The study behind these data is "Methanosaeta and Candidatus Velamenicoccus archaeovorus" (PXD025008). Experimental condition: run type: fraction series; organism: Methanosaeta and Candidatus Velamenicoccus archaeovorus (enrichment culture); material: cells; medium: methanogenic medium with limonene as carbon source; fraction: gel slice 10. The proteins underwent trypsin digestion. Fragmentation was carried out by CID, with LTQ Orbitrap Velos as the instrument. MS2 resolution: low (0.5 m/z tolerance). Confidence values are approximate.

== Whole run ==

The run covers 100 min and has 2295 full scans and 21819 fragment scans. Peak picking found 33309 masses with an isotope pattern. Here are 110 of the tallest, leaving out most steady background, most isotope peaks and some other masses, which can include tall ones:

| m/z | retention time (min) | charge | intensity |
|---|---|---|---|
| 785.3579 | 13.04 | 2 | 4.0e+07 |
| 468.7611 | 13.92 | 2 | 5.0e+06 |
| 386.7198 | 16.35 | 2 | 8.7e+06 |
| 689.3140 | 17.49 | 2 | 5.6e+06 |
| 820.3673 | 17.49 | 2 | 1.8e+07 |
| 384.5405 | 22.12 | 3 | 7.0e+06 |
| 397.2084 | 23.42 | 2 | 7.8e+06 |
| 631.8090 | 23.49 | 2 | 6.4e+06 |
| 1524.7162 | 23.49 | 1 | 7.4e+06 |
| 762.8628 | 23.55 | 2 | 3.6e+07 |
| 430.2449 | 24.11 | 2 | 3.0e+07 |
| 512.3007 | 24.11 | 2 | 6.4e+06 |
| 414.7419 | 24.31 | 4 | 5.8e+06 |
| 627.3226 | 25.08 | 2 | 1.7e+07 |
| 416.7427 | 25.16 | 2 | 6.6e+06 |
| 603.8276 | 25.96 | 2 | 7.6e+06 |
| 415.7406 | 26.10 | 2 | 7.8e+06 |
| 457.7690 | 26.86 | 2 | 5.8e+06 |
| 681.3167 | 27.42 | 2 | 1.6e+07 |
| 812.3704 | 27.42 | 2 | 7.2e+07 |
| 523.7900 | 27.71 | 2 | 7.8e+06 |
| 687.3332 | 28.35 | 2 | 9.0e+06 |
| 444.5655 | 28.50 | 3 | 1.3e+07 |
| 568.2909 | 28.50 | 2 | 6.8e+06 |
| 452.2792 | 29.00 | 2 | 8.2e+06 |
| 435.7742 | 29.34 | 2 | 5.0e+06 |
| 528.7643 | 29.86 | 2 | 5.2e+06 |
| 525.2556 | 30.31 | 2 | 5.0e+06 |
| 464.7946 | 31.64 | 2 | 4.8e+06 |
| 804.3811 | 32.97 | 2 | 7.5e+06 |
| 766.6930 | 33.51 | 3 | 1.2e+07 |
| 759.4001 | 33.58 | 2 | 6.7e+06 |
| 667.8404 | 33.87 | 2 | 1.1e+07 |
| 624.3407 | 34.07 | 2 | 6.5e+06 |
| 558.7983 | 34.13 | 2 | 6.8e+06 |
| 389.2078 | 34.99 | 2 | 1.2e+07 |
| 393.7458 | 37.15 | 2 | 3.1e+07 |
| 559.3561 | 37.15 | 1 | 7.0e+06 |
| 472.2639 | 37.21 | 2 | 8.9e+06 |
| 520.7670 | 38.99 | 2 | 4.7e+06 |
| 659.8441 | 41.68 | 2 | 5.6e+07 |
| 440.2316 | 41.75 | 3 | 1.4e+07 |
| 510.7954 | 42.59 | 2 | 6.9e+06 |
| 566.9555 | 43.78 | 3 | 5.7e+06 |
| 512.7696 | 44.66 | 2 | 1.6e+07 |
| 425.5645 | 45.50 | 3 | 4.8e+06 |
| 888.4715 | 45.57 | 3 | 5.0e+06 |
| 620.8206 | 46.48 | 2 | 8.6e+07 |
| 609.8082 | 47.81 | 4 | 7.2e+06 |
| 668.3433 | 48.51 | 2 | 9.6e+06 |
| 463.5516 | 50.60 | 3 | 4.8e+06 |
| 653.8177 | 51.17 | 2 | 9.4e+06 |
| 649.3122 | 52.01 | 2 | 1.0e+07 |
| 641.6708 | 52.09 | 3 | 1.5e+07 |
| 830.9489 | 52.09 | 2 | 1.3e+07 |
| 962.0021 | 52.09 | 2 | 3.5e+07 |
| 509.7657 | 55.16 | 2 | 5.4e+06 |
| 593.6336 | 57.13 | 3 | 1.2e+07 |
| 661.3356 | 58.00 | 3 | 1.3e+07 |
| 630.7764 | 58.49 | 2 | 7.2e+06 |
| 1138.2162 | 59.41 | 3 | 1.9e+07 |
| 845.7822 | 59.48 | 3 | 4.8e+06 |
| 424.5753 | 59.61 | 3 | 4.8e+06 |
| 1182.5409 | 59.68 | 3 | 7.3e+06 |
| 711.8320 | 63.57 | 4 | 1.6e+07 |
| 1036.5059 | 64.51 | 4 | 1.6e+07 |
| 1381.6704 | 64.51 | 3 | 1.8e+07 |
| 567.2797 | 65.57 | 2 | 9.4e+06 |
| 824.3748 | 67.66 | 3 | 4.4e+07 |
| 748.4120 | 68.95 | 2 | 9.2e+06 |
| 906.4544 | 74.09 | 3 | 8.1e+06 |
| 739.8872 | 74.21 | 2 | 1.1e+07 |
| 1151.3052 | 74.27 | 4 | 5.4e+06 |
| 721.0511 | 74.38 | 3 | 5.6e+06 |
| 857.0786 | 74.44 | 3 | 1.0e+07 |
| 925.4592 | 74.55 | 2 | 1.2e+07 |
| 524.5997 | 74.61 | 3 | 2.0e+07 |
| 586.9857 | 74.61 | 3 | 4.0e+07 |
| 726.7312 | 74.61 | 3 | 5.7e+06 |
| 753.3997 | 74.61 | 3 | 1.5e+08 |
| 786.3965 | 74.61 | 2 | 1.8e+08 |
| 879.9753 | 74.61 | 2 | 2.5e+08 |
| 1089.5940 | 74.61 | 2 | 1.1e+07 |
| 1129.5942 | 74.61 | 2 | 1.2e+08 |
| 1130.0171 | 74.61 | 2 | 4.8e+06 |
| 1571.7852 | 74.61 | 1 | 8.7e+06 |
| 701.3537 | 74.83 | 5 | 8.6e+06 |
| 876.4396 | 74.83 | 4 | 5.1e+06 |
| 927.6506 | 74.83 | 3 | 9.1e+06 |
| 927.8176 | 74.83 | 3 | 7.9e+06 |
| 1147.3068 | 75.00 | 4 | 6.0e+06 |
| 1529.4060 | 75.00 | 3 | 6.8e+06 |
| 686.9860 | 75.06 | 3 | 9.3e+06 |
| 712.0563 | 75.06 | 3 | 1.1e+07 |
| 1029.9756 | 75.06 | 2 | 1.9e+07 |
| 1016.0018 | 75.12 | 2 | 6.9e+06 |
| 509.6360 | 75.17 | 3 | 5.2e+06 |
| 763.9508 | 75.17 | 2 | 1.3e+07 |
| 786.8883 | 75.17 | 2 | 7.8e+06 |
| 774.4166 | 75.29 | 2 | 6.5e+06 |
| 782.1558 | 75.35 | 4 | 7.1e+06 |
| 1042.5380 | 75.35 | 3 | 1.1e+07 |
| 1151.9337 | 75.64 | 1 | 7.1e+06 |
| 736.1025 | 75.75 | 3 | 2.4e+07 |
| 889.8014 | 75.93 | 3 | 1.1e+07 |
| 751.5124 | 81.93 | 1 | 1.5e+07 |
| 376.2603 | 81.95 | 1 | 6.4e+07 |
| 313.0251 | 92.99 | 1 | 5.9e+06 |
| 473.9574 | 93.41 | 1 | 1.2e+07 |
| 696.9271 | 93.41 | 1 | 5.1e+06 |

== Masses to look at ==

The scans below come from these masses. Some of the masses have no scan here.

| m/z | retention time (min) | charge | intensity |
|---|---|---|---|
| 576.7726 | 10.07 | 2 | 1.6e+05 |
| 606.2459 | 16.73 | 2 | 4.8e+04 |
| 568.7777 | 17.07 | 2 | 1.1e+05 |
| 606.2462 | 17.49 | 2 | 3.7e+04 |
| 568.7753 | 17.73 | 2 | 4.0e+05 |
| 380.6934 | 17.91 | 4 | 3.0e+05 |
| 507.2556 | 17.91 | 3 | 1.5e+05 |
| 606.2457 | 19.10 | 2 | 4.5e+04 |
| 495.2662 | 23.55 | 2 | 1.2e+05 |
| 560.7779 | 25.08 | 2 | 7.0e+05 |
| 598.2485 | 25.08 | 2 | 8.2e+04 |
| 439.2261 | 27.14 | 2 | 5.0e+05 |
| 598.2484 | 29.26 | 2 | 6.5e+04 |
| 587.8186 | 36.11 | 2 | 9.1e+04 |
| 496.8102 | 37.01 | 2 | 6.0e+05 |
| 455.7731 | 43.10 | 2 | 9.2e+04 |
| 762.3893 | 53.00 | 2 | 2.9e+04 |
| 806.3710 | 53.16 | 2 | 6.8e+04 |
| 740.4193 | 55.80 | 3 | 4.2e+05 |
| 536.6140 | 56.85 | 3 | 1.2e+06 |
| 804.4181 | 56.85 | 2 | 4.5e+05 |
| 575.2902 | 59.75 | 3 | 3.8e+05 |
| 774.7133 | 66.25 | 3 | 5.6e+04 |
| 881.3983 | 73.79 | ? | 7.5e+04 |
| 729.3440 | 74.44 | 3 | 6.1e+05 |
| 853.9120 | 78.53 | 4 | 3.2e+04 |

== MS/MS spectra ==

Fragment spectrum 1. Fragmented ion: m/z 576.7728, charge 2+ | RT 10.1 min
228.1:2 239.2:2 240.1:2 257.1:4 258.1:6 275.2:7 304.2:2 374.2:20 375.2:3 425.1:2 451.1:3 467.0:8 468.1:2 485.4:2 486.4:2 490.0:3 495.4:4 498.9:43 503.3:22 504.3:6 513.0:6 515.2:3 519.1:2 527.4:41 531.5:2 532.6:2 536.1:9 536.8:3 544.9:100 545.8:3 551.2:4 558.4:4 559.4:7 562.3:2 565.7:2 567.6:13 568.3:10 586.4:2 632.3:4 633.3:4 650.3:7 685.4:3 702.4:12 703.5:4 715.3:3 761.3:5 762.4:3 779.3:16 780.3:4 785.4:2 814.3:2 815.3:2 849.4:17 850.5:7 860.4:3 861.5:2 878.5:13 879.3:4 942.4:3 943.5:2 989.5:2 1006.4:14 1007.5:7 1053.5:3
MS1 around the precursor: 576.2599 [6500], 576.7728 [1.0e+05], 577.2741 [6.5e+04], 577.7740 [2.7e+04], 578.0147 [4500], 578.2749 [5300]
Annotation: y2-18 = 257.1 | y2-17 = 258.1 | y2 = 275.2 | b3 = 304.2 | y3 = 374.2 | y3+i = 375.2 | b4 = 451.1 | y8(2+) = 498.9 | y4 = 503.3 | y4+i = 504.3 | y9(2+) = 527.4 | a5 = 551.2 | b5-17 = 562.3 | parent-18(2+) = 567.6 | b6-18 = 632.3 | b6-17 = 633.3 | b6 = 650.3 | y6-17 = 685.4 | y6 = 702.4 | y6+i = 703.5 | b7-18 = 761.3 | b7 = 779.3 | b7+i = 780.3 | y7 = 849.4 | y7+i = 850.5 | b8-18 = 860.4 | b8 = 878.5 | b8+i = 879.3 | b9-17 = 989.5 | b9 = 1006.4 | b9+i = 1007.5 | y9 = 1053.5
Likeliest peptide: VGM[Oxidation]M[Oxidation]QAEVQK
Assignment confidence: almost certain, 99%

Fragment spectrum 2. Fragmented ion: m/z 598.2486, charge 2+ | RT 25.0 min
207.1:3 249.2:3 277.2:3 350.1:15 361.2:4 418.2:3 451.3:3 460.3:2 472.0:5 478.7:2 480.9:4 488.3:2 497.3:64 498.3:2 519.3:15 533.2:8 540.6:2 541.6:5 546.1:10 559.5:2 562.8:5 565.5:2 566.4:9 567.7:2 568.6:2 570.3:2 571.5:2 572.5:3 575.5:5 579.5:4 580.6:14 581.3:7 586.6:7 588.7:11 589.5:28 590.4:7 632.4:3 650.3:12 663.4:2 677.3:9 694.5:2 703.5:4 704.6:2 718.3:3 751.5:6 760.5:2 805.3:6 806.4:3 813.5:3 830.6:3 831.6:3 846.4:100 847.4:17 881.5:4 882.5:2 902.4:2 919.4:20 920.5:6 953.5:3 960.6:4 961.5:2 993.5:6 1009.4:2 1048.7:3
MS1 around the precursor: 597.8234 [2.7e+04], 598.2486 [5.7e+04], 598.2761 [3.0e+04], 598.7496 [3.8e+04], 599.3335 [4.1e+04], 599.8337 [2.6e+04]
Annotation: b3 = 350.1 | y9(2+) = 497.3 | y5 = 519.3 | b5 = 546.1 | y10(2+) = 562.8 | parent-18(2+) = 589.5 | y6-18 = 632.4 | y6 = 650.3 | b6 = 677.3 | y8 = 846.4 | y8+i = 847.4
Likeliest peptide: AMM[Oxidation]PVMGDDGR
Assignment confidence: almost certain, 99%

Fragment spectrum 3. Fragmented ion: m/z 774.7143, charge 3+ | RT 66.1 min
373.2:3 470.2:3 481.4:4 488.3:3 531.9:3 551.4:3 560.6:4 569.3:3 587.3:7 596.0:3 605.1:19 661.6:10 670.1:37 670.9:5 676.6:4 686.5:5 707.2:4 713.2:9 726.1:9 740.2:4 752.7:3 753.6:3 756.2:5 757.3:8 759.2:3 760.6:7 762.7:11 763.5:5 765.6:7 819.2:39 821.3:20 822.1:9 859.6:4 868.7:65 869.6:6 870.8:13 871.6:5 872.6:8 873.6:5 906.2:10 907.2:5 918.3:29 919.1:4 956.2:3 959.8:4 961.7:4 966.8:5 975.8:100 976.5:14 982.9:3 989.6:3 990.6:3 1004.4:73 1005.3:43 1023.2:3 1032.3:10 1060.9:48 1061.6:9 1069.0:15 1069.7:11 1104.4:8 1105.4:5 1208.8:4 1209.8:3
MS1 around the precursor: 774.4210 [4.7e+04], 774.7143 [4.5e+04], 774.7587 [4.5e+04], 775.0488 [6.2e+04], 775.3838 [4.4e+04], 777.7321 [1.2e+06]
Annotation: b4 = 373.2 | b5-18 = 470.2 | b5 = 488.3 | b6-18 = 569.3 | b6 = 587.3 | y11(2+) = 596.0 | y12(2+) = 661.6 | b7 = 686.5 | y13(2+) = 726.1 | y15(2+) = 819.2 | y16(2+) = 868.7 | b9 = 872.6 | b9+i = 873.6 | y17(2+) = 918.3 | y8 = 961.7 | y18(2+) = 975.8 | y19(2+) = 1032.3 | y20(2+) = 1060.9 | y21(2+) = 1104.4
Likeliest peptide: DSGLDVVVSEMAGTPNFEQAKK
Assignment confidence: almost certain, 99%

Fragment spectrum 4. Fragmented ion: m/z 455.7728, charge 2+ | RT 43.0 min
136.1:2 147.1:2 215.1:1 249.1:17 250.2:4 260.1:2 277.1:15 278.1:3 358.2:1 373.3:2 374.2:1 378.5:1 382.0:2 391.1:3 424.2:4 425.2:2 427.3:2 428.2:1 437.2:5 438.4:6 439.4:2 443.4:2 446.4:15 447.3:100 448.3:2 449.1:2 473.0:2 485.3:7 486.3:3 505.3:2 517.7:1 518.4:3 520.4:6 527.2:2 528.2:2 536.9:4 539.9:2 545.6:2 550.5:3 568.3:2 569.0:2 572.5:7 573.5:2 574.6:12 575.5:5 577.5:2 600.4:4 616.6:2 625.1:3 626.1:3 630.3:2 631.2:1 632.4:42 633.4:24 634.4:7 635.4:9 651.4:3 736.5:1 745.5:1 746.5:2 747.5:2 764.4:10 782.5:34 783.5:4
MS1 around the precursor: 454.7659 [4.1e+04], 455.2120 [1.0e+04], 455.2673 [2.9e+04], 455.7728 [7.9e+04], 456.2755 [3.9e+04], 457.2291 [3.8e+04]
Annotation: y2 = 260.1 | b3 = 391.1 | y4 = 520.4 | y5 = 635.4 | b5 = 651.4 | b6-17 = 747.5 | b6 = 764.4 | y6 = 782.5 | y6+i = 783.5
Likeliest peptide: KFDFIIK
Assignment confidence: almost certain, 99%

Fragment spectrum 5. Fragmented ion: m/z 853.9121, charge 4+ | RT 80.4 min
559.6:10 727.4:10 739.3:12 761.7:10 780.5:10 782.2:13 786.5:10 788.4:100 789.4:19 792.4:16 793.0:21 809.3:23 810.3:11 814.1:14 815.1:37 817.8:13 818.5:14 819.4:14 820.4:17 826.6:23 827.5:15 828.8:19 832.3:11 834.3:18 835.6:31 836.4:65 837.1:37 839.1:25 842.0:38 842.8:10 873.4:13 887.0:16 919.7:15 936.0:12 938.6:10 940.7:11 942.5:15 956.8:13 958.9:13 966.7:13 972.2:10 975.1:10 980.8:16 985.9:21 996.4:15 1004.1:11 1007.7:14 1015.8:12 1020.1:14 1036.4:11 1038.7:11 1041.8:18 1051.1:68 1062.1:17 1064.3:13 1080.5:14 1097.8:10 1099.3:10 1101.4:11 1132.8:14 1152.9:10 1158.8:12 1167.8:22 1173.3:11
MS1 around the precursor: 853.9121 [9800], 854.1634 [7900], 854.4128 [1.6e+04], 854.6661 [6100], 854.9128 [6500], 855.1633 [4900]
Annotation: nothing assigned
Likeliest peptide: not identified

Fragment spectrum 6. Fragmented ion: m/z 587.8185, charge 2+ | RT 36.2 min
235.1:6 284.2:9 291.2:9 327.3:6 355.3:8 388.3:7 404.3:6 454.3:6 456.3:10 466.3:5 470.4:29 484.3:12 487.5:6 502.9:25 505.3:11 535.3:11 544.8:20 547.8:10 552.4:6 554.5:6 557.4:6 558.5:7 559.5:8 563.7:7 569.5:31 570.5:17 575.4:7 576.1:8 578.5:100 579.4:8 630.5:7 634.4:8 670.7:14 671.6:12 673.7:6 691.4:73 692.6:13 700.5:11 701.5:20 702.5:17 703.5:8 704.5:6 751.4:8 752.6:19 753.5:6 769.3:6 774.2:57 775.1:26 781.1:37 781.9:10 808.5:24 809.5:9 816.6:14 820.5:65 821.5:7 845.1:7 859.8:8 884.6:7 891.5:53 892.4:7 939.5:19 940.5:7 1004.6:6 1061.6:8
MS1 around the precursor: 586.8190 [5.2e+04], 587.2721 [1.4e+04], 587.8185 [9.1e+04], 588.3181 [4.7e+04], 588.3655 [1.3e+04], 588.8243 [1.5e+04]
Annotation: b3 = 284.2 | y3 = 291.2 | a4 = 327.3 | b4 = 355.3 | y4 = 404.3 | a5 = 456.3 | b5-18 = 466.3 | b5 = 484.3 | y10(2+) = 502.9 | y5 = 505.3 | parent-18(2+) = 578.5 | y6 = 634.4 | y7 = 691.4 | y7+i = 692.6 | y8 = 820.5 | y8+i = 821.5 | b9 = 884.6 | y9 = 891.5 | y9+i = 892.4 | y10 = 1004.6 | y11 = 1061.6
Likeliest peptide: LGLAEGETLSGK
Assignment confidence: almost certain, 99%

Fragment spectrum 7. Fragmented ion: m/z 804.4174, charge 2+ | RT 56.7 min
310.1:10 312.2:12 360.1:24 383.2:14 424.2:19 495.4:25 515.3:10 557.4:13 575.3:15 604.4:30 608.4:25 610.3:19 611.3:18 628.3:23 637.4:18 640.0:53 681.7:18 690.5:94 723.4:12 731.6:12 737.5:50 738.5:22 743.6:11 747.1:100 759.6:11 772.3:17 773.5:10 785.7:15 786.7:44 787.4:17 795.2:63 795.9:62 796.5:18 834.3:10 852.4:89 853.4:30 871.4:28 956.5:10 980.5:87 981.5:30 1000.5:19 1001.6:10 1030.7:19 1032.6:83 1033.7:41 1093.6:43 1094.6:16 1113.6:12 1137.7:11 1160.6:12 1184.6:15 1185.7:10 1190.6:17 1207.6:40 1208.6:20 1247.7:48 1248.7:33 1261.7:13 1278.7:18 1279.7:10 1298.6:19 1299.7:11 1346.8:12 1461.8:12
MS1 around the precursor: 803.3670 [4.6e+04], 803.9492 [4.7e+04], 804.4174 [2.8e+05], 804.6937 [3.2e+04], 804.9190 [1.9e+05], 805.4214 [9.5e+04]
Annotation: y2 = 310.1 | b3-18 = 312.2 | b4-18 = 383.2 | y3 = 424.2 | y4 = 495.4 | b5 = 515.3 | b10(2+) = 557.4 | y10(2+) = 604.4 | y5 = 608.4 | b6-18 = 610.3 | b6 = 628.3 | y11(2+) = 640.0 | y12(2+) = 690.5 | y6 = 737.5 | y6+i = 738.5 | y13(2+) = 747.1 | parent-18(2+) = 795.2 | y7 = 852.4 | b8 = 871.4 | y8 = 980.5 | y8+i = 981.5 | b9 = 1000.5 | b9+i = 1001.6 | y9 = 1093.6 | y9+i = 1094.6 | b10 = 1113.6 | b11 = 1184.6 | b11+i = 1185.7 | y10-17 = 1190.6 | y10 = 1207.6 | y10+i = 1208.6 | y11 = 1278.7 | y11+i = 1279.7 | b12 = 1298.6 | b12+i = 1299.7 | b13 = 1461.8
Likeliest peptide: DLTANLKDELANYK
Assignment confidence: almost certain, 99%

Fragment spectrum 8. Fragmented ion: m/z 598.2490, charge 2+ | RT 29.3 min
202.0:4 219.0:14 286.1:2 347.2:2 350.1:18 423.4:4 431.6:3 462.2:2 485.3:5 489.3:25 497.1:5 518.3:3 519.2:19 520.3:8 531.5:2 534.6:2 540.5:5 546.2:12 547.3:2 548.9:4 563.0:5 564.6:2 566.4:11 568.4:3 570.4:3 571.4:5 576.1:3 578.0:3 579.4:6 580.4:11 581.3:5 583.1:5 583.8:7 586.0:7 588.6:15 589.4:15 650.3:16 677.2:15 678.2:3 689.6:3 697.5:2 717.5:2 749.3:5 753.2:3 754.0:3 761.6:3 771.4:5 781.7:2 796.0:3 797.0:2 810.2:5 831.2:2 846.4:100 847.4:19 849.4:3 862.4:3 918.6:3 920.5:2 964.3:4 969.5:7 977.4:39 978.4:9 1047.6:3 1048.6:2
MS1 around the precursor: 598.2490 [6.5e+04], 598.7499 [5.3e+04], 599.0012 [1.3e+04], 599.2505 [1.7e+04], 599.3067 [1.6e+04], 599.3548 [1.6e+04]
The same precursor as scan 2, but 4 min later. A modification may sit on another residue here, which would move the fragments between the two sites. Shared peaks include that scan's b3, b5, b6, y5, y6 and y8.
Annotation: b2 = 219.0 | y3 = 347.2 | b3 = 350.1 | y4 = 462.2 | y9(2+) = 489.3 | y5 = 519.2 | y5+i = 520.3 | b5 = 546.2 | b5+i = 547.3 | parent-18(2+) = 589.4 | y6 = 650.3 | b6 = 677.2 | b6+i = 678.2 | y7 = 749.3 | b8-18 = 831.2 | y8 = 846.4 | y8+i = 847.4 | b8 = 849.4 | b9 = 964.3 | y9 = 977.4 | y9+i = 978.4
Likeliest peptide: AM[Oxidation]MPVMGDDGR
Assignment confidence: almost certain, 99%

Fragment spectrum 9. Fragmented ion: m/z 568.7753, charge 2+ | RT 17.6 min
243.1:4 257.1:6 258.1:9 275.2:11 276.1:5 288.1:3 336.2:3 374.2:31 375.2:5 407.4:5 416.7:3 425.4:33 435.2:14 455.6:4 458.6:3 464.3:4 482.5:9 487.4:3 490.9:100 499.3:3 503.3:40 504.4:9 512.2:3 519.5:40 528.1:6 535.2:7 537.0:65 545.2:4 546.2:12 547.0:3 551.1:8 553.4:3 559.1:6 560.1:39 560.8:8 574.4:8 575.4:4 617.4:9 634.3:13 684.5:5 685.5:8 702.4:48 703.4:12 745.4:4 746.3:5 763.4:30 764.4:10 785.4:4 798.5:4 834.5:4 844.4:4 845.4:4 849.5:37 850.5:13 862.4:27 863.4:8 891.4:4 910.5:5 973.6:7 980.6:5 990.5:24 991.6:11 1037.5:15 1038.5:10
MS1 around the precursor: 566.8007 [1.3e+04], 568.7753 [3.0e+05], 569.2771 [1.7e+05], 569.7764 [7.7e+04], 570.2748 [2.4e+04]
Relative to scan 1, the neutral mass is about 15.99 Da lighter. The peaks in common include scan 1's y2, y3, y4, y6 and y7. Moved by the same mass: scan 1's b3 to 288.1, b4 to 435.2, b6 to 634.3, b7 to 763.4, b8 to 862.4.
Annotation: y2-18 = 257.1 | y2-17 = 258.1 | y2 = 275.2 | b3 = 288.1 | y3 = 374.2 | y3+i = 375.2 | y7(2+) = 425.4 | b4 = 435.2 | y8(2+) = 490.9 | y4 = 503.3 | y4+i = 504.4 | y9(2+) = 519.5 | b5-18 = 545.2 | b5-17 = 546.2 | b5-17+i = 547.0 | parent-18(2+) = 560.1 | y5 = 574.4 | b6-17 = 617.4 | b6 = 634.3 | y6-18 = 684.5 | y6-17 = 685.5 | y6 = 702.4 | y6+i = 703.4 | b7-18 = 745.4 | b7-17 = 746.3 | b7 = 763.4 | b7+i = 764.4 | b8-18 = 844.4 | y7 = 849.5 | y7+i = 850.5 | b8 = 862.4 | b8+i = 863.4 | b9-17 = 973.6 | y8 = 980.6 | b9 = 990.5 | b9+i = 991.6 | y9 = 1037.5 | y9+i = 1038.5
Likeliest peptide: VGMM[Oxidation]QAEVQK
Assignment confidence: almost certain, 99%

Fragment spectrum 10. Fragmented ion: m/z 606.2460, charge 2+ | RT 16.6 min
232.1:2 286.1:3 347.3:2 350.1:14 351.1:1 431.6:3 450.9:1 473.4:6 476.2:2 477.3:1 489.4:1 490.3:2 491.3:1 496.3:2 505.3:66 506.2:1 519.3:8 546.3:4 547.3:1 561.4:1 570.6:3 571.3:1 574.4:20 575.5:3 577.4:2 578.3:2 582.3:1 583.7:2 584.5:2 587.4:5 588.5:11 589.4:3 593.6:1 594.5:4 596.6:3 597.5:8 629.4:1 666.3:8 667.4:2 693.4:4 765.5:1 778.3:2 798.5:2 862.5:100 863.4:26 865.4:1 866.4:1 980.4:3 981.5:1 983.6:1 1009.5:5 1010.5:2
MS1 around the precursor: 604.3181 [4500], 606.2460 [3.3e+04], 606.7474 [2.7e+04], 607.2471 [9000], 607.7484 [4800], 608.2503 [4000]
Relative to scan 8, the neutral mass is about 15.99 Da heavier. Recurring here: that scan's b3, b5, y3 and y5. Shifted by that mass: that scan's b6 to 693.4, b9 to 980.4, y6 to 666.3, y8 to 862.5.
Annotation: y2 = 232.1 | y3 = 347.3 | b3 = 350.1 | b3+i = 351.1 | y9-18(2+) = 496.3 | y9(2+) = 505.3 | y5 = 519.3 | b5 = 546.3 | b5+i = 547.3 | parent-18(2+) = 597.5 | y6 = 666.3 | y6+i = 667.4 | b6 = 693.4 | y8 = 862.5 | y8+i = 863.4 | b9 = 980.4 | b9+i = 981.5
Likeliest peptide: AMM[Oxidation]PVM[Oxidation]GDDGR
Assignment confidence: almost certain, 99%

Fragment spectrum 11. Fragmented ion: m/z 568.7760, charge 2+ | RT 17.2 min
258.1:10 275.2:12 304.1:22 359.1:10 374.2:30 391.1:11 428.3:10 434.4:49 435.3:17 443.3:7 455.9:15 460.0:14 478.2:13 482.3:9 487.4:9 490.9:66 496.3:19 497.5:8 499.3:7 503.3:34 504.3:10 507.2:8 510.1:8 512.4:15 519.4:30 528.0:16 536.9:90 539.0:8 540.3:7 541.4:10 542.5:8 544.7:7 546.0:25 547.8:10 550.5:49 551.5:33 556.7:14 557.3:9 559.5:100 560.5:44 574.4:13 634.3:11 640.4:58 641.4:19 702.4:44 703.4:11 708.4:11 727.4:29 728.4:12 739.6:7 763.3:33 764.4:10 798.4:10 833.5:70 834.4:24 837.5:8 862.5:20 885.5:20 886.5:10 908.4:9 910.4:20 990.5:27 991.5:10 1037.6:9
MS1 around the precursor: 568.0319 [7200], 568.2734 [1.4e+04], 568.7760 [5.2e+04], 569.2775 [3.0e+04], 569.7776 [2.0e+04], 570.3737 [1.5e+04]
The same precursor as scan 9 and at about the same time. A modification may sit on another residue here, which would move the fragments between the two sites. Shared peaks include that scan's y2, y3, y4, y5, y6, y8(2+), y9 and y9(2+).
Annotation: y2 = 275.2 | b3 = 304.1 | y3 = 374.2 | y8(2+) = 490.9 | y4 = 503.3 | y4+i = 504.3 | y9(2+) = 519.4 | y5-17 = 557.3 | parent-18(2+) = 559.5 | y5 = 574.4 | b6 = 634.3 | y6 = 702.4 | y6+i = 703.4 | b7 = 763.3 | b7+i = 764.4 | y7 = 833.5 | y7+i = 834.4 | b8 = 862.5 | b9 = 990.5 | b9+i = 991.5 | y9 = 1037.6
Likeliest peptide: VGM[Oxidation]MQAEVQK
Assignment confidence: almost certain, 98%

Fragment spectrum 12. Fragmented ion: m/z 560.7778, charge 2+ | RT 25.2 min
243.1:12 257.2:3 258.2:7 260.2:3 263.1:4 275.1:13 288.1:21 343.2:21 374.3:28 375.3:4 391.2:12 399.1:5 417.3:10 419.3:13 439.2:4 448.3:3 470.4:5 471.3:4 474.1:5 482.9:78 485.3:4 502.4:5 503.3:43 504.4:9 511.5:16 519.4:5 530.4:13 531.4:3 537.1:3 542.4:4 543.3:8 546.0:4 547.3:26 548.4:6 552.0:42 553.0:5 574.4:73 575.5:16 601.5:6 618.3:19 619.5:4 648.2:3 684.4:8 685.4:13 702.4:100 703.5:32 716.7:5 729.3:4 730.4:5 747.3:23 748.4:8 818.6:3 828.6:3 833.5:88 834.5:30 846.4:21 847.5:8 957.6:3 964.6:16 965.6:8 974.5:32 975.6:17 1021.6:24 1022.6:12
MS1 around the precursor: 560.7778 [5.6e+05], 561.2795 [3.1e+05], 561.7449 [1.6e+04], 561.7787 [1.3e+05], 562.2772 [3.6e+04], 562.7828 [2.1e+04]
Compared with scan 9, this peptide measures about 16.00 Da lighter. Recurring here: that scan's b3, y2, y3, y4, y5 and y6. Moved by the same mass: scan 9's b4 to 419.3, b6 to 618.3, b7 to 747.3, b8 to 846.4, b9 to 974.5.
Annotation: y2-18 = 257.2 | y2-17 = 258.2 | a3 = 260.2 | y2 = 275.1 | b3 = 288.1 | y3 = 374.3 | y3+i = 375.3 | a4 = 391.2 | y7(2+) = 417.3 | b4 = 419.3 | y8(2+) = 482.9 | y4-18 = 485.3 | y4 = 503.3 | y4+i = 504.4 | y9(2+) = 511.5 | b5 = 547.3 | b5+i = 548.4 | parent-18(2+) = 552.0 | y5 = 574.4 | y5+i = 575.5 | b6 = 618.3 | b6+i = 619.5 | y6-18 = 684.4 | y6-17 = 685.4 | y6 = 702.4 | y6+i = 703.5 | b7-18 = 729.3 | b7-17 = 730.4 | b7 = 747.3 | b7+i = 748.4 | b8-18 = 828.6 | y7 = 833.5 | y7+i = 834.5 | b8 = 846.4 | b8+i = 847.5 | y8 = 964.6 | y8+i = 965.6 | b9 = 974.5 | b9+i = 975.6 | y9 = 1021.6 | y9+i = 1022.6
Likeliest peptide: VGMMQAEVQK
Assignment confidence: almost certain, 99%

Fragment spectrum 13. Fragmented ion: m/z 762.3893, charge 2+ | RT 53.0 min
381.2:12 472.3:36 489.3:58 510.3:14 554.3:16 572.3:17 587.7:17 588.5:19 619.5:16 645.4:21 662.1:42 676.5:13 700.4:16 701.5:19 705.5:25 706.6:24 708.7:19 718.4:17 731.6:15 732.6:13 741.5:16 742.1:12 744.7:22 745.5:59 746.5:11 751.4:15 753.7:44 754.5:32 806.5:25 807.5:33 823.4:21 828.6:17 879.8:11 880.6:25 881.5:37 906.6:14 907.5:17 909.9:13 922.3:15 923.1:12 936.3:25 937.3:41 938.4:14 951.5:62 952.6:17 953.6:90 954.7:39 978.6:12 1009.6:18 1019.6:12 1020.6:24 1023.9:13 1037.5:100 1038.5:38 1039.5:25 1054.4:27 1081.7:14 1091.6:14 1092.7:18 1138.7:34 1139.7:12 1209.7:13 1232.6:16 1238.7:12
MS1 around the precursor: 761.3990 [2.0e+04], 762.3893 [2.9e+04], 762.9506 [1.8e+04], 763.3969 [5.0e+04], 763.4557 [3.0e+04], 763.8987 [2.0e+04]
Annotation: nothing assigned
Likeliest peptide: unknown

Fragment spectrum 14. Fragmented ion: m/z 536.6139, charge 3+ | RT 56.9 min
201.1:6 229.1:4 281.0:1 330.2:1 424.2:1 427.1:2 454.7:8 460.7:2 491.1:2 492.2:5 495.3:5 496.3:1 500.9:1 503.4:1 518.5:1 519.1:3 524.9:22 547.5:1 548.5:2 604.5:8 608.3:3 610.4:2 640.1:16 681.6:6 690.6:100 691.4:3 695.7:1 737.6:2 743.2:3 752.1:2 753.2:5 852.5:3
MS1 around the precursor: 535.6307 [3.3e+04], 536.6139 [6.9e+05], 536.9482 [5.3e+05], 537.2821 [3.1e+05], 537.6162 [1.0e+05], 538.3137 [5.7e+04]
The same neutral mass as scan 7, in a different charge state and at about the same time. Shared peaks include scan 7's y4, y5, y7, y10(2+), y11(2+) and y12(2+).
Annotation: b2 = 229.1 | y4 = 495.3 | y4+i = 496.3 | y10(2+) = 604.5 | y5 = 608.3 | y11(2+) = 640.1 | y12-18(2+) = 681.6 | y12(2+) = 690.6 | y7 = 852.5
Likeliest peptide: DLTANLKDELANYK
Assignment confidence: almost certain, 99%

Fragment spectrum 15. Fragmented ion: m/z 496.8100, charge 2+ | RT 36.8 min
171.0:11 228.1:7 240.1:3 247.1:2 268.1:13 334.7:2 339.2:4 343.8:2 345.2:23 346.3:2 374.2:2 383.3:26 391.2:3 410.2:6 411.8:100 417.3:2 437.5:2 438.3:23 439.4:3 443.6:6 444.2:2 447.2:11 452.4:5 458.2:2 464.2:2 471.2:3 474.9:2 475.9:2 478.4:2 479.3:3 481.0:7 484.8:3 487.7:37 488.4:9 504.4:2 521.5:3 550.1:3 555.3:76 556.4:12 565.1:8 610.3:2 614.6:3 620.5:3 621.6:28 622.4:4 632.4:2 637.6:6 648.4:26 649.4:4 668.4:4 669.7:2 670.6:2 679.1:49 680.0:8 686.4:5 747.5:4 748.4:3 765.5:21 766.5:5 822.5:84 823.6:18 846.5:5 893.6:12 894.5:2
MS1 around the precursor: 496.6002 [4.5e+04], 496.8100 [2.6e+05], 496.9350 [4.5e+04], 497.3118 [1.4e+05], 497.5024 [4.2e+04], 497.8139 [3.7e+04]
Annotation: b2 = 171.0 | b3 = 228.1 | y6(2+) = 334.7 | y3 = 345.2 | y7(2+) = 383.3 | a5 = 410.2 | y8(2+) = 411.8 | b5 = 438.3 | b5+i = 439.4 | y9(2+) = 447.2 | y4 = 458.2 | parent-18(2+) = 487.7 | y5 = 555.3 | y5+i = 556.4 | b7 = 648.4 | b7+i = 649.4 | y6 = 668.4 | y7-18 = 747.5 | y7 = 765.5 | y7+i = 766.5 | y8 = 822.5 | y8+i = 823.6 | b9 = 846.5 | y9 = 893.6 | y9+i = 894.5
Likeliest peptide: VAGPIPLPTK
Assignment confidence: almost certain, 99%

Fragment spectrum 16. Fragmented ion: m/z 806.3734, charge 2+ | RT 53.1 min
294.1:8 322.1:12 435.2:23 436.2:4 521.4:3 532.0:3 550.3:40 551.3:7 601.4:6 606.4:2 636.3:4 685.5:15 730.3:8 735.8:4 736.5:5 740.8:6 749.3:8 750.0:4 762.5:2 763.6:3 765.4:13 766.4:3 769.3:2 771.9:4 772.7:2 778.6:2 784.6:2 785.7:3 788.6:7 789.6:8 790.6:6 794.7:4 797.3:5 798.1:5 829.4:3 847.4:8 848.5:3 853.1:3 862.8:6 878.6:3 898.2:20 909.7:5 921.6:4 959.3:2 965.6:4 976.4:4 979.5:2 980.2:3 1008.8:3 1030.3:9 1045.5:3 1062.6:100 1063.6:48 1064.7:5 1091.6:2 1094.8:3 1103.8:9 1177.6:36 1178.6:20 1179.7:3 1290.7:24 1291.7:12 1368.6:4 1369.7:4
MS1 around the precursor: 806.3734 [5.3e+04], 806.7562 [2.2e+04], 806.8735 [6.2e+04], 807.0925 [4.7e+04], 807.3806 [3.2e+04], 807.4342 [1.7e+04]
Annotation: a2 = 294.1 | b2 = 322.1 | b3 = 435.2 | b3+i = 436.2 | y4 = 521.4 | b4 = 550.3 | b4+i = 551.3 | y5 = 636.3 | y6 = 765.4 | y6+i = 766.4 | b7-18 = 829.4 | b7 = 847.4 | b7+i = 848.5 | y7 = 878.6 | b8 = 976.4 | y9-17 = 1045.5 | y9 = 1062.6 | y9+i = 1063.6 | b9 = 1091.6 | y10 = 1177.6 | y10+i = 1178.6 | y11 = 1290.7 | y11+i = 1291.7 | b11 = 1368.6 | b11+i = 1369.7
Likeliest peptide: C[Propionamide]FLDPSIEDNYPK
Assignment confidence: almost certain, 99%

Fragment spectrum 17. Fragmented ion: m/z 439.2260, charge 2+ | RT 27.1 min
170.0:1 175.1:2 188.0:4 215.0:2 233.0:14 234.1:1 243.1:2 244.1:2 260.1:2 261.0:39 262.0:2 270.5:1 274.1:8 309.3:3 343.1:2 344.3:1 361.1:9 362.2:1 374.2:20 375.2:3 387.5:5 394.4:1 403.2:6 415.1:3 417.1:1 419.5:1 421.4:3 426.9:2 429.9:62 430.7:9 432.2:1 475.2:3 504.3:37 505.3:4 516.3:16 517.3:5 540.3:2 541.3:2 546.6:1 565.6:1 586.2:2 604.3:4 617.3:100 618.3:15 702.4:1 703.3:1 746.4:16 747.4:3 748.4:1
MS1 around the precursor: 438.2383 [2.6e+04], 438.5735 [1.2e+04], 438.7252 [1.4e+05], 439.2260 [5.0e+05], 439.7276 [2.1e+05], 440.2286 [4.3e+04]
Annotation: a2 = 233.0 | b2 = 261.0 | y2 = 274.1 | y5(2+) = 309.3 | b3 = 374.2 | b3+i = 375.2 | y3 = 403.2 | parent-18(2+) = 429.9 | b4 = 475.2 | y4 = 504.3 | y4+i = 505.3 | b5-18 = 586.2 | b5 = 604.3 | y5 = 617.3 | y5+i = 618.3 | y6 = 746.4 | y6+i = 747.4
Likeliest peptide: MEITEVR
Assignment confidence: almost certain, 99%

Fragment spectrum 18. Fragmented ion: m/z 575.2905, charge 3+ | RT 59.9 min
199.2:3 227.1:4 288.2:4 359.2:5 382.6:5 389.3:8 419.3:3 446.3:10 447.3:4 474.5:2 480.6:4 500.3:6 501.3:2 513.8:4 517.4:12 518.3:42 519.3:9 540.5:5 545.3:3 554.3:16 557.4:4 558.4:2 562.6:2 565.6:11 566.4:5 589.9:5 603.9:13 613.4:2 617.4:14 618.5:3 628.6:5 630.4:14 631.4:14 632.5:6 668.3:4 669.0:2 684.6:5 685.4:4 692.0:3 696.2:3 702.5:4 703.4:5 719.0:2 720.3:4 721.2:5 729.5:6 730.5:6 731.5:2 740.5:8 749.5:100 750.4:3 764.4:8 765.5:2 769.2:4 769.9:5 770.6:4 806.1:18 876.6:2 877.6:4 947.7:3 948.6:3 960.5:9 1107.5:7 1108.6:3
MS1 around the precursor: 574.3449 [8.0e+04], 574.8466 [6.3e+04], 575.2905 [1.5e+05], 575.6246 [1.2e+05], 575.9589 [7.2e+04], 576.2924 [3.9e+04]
Annotation: a2 = 199.2 | b2 = 227.1 | y2 = 288.2 | y3 = 389.3 | y4-18 = 500.3 | y4 = 518.3 | y4+i = 519.3 | b9(2+) = 554.3 | a5 = 557.4 | b10(2+) = 603.9 | y5 = 617.4 | y5+i = 618.5 | b11(2+) = 668.3 | y11(2+) = 692.0 | b12(2+) = 719.0 | y12-18(2+) = 740.5 | y12(2+) = 749.5 | y6 = 764.4 | y6+i = 765.5 | y13(2+) = 806.1 | b8 = 960.5 | b9 = 1107.5 | b9+i = 1108.6
Likeliest peptide: ILDDKDMEFVETLR
Assignment confidence: almost certain, 99%

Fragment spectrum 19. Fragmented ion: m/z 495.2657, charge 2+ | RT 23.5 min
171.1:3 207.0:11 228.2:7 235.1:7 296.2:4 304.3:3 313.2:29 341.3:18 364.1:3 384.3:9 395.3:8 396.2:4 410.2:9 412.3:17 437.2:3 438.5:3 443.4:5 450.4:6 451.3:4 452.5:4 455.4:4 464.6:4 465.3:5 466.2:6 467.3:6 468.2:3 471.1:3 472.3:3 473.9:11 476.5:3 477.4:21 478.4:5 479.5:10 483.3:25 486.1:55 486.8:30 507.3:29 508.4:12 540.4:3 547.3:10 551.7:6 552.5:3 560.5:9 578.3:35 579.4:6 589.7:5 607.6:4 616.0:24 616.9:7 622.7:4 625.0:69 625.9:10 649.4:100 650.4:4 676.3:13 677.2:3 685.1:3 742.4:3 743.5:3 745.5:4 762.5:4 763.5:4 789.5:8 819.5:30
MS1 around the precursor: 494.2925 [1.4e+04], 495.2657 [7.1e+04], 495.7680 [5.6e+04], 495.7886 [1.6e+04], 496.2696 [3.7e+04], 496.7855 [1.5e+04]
Annotation: b2 = 171.1 | b3 = 228.2 | a4 = 313.2 | b4 = 341.3 | a5 = 384.3 | y9(2+) = 410.2 | b5 = 412.3 | y4 = 450.4 | a6 = 455.4 | b6-18 = 465.3 | b6 = 483.3 | parent-18(2+) = 486.1 | y5 = 507.3 | y5+i = 508.4 | b7 = 540.4 | y6 = 578.3 | y6+i = 579.4 | y7 = 649.4 | y7+i = 650.4 | y8-17 = 745.5 | y8 = 762.5 | y9 = 819.5
Likeliest peptide: GLGIAAGDTSK
Assignment confidence: almost certain, 99%

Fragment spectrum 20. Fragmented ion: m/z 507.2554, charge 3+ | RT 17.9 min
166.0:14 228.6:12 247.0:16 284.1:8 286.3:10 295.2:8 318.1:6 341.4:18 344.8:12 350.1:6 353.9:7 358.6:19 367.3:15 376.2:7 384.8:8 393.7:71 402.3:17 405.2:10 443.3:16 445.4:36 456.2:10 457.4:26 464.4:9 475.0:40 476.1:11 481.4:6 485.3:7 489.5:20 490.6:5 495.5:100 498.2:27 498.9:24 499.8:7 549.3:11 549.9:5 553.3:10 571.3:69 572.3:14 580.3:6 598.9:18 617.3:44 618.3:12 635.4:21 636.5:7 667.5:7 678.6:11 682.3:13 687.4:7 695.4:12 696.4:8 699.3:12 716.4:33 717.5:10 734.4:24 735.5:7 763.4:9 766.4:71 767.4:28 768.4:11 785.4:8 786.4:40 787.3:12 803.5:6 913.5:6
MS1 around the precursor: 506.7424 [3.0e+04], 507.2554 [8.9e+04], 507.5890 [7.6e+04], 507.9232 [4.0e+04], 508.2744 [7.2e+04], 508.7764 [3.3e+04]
Annotation: y4(2+) = 228.6 | y2 = 284.1 | y5(2+) = 286.3 | b6(2+) = 318.1 | y6(2+) = 350.1 | y7(2+) = 393.7 | b8-18(2+) = 402.3 | b4-18 = 405.2 | y8(2+) = 443.3 | y12(3+) = 445.4 | y4 = 456.2 | y13(3+) = 464.4 | y10(2+) = 549.3 | y5-18 = 553.3 | y5 = 571.3 | y5+i = 572.3 | y11(2+) = 598.9 | b6-18 = 617.3 | b6-18+i = 618.3 | b6 = 635.4 | b6+i = 636.5 | y12(2+) = 667.5 | b13-18(2+) = 678.6 | y6-17 = 682.3 | y6 = 699.3 | b7-18 = 716.4 | b7-18+i = 717.5 | b7 = 734.4 | b7+i = 735.5 | y7 = 786.4 | y7+i = 787.3 | b8-18 = 803.5
Likeliest peptide: EGHVVLVSQN[Deamidated]GDHK
Assignment confidence: highly likely, 95%

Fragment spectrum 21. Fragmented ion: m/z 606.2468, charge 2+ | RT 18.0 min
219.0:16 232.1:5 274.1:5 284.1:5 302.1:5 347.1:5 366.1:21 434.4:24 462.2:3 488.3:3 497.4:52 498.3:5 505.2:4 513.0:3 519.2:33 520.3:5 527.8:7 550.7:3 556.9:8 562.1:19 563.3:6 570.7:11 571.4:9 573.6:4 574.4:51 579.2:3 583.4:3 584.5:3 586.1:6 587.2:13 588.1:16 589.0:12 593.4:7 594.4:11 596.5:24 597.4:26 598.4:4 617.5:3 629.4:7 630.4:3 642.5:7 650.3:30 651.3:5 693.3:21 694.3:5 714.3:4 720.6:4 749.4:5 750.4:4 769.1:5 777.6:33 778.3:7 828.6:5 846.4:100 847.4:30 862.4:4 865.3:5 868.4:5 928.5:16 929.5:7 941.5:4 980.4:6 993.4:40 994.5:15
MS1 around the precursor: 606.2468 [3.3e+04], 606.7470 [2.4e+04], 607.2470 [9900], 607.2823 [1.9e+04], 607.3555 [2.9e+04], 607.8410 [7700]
The same precursor as scan 10. A modification may sit on another residue here, which would move the fragments between the two sites. Shared peaks include that scan's b6, b9, y2, y3 and y5.
Annotation: b2 = 219.0 | y2 = 232.1 | y3 = 347.1 | b3 = 366.1 | y4 = 462.2 | y9(2+) = 497.4 | y5 = 519.2 | y5+i = 520.3 | b5 = 562.1 | b5+i = 563.3 | y10(2+) = 570.7 | parent-18(2+) = 597.4 | y6 = 650.3 | y6+i = 651.3 | b6 = 693.3 | b6+i = 694.3 | y7 = 749.4 | y8 = 846.4 | y8+i = 847.4 | b8 = 865.3 | b9 = 980.4 | y9 = 993.4 | y9+i = 994.5
Likeliest peptide: AM[Oxidation]M[Oxidation]PVMGDDGR
Assignment confidence: almost certain, 99%

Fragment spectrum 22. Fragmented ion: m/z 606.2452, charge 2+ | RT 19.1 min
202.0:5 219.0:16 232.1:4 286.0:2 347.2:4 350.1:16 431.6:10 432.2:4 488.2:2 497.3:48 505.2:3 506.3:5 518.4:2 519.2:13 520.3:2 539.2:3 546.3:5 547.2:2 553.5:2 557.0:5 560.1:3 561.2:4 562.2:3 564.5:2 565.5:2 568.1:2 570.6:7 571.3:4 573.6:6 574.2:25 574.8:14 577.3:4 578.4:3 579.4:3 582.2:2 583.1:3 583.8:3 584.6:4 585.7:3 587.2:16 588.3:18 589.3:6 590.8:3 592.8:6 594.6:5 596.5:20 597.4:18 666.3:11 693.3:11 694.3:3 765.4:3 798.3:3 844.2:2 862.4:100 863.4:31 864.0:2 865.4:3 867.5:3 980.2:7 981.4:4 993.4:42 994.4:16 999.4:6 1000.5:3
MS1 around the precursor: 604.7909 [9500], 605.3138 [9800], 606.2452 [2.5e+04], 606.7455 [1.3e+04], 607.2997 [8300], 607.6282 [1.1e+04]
The same precursor as scan 10, but 2 min later. A modification may sit on another residue here, which would move the fragments between the two sites. The peaks in common include that scan's b3, b5, b6, y2, y3, y5, y6 and y8.
Annotation: b2 = 219.0 | y2 = 232.1 | y3 = 347.2 | b3 = 350.1 | y8(2+) = 431.6 | y9(2+) = 497.3 | y5 = 519.2 | y5+i = 520.3 | b5 = 546.3 | b5+i = 547.2 | y6 = 666.3 | b6 = 693.3 | b6+i = 694.3 | y8 = 862.4 | y8+i = 863.4 | b8 = 865.4 | y9 = 993.4 | y9+i = 994.4
Likeliest peptide: AM[Oxidation]MPVM[Oxidation]GDDGR
Assignment confidence: almost certain, 99%

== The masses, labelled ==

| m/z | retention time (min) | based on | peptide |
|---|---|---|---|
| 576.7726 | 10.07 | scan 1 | VGM[Oxidation]M[Oxidation]QAEVQK |
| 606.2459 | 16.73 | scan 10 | AMM[Oxidation]PVM[Oxidation]GDDGR |
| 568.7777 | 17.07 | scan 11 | VGM[Oxidation]MQAEVQK |
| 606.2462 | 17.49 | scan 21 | AM[Oxidation]M[Oxidation]PVMGDDGR |
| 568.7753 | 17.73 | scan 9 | VGMM[Oxidation]QAEVQK |
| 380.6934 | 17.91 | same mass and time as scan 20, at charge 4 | EGHVVLVSQN[Deamidated]GDHK |
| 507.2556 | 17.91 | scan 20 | EGHVVLVSQN[Deamidated]GDHK |
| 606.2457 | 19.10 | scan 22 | AM[Oxidation]MPVM[Oxidation]GDDGR |
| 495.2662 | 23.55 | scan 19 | GLGIAAGDTSK |
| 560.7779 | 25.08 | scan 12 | VGMMQAEVQK |
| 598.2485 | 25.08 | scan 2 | AMM[Oxidation]PVMGDDGR |
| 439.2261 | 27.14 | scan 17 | MEITEVR |
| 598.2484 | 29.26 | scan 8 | AM[Oxidation]MPVMGDDGR |
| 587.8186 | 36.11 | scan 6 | LGLAEGETLSGK |
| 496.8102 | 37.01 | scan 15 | VAGPIPLPTK |
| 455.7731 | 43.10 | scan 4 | KFDFIIK |
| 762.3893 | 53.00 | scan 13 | unknown |
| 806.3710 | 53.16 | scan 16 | C[Propionamide]FLDPSIEDNYPK |
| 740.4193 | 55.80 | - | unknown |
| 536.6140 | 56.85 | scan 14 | DLTANLKDELANYK |
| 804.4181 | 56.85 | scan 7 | DLTANLKDELANYK |
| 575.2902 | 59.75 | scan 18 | ILDDKDMEFVETLR |
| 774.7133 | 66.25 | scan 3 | DSGLDVVVSEMAGTPNFEQAKK |
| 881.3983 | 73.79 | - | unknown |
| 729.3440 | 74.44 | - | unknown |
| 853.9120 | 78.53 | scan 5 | unknown |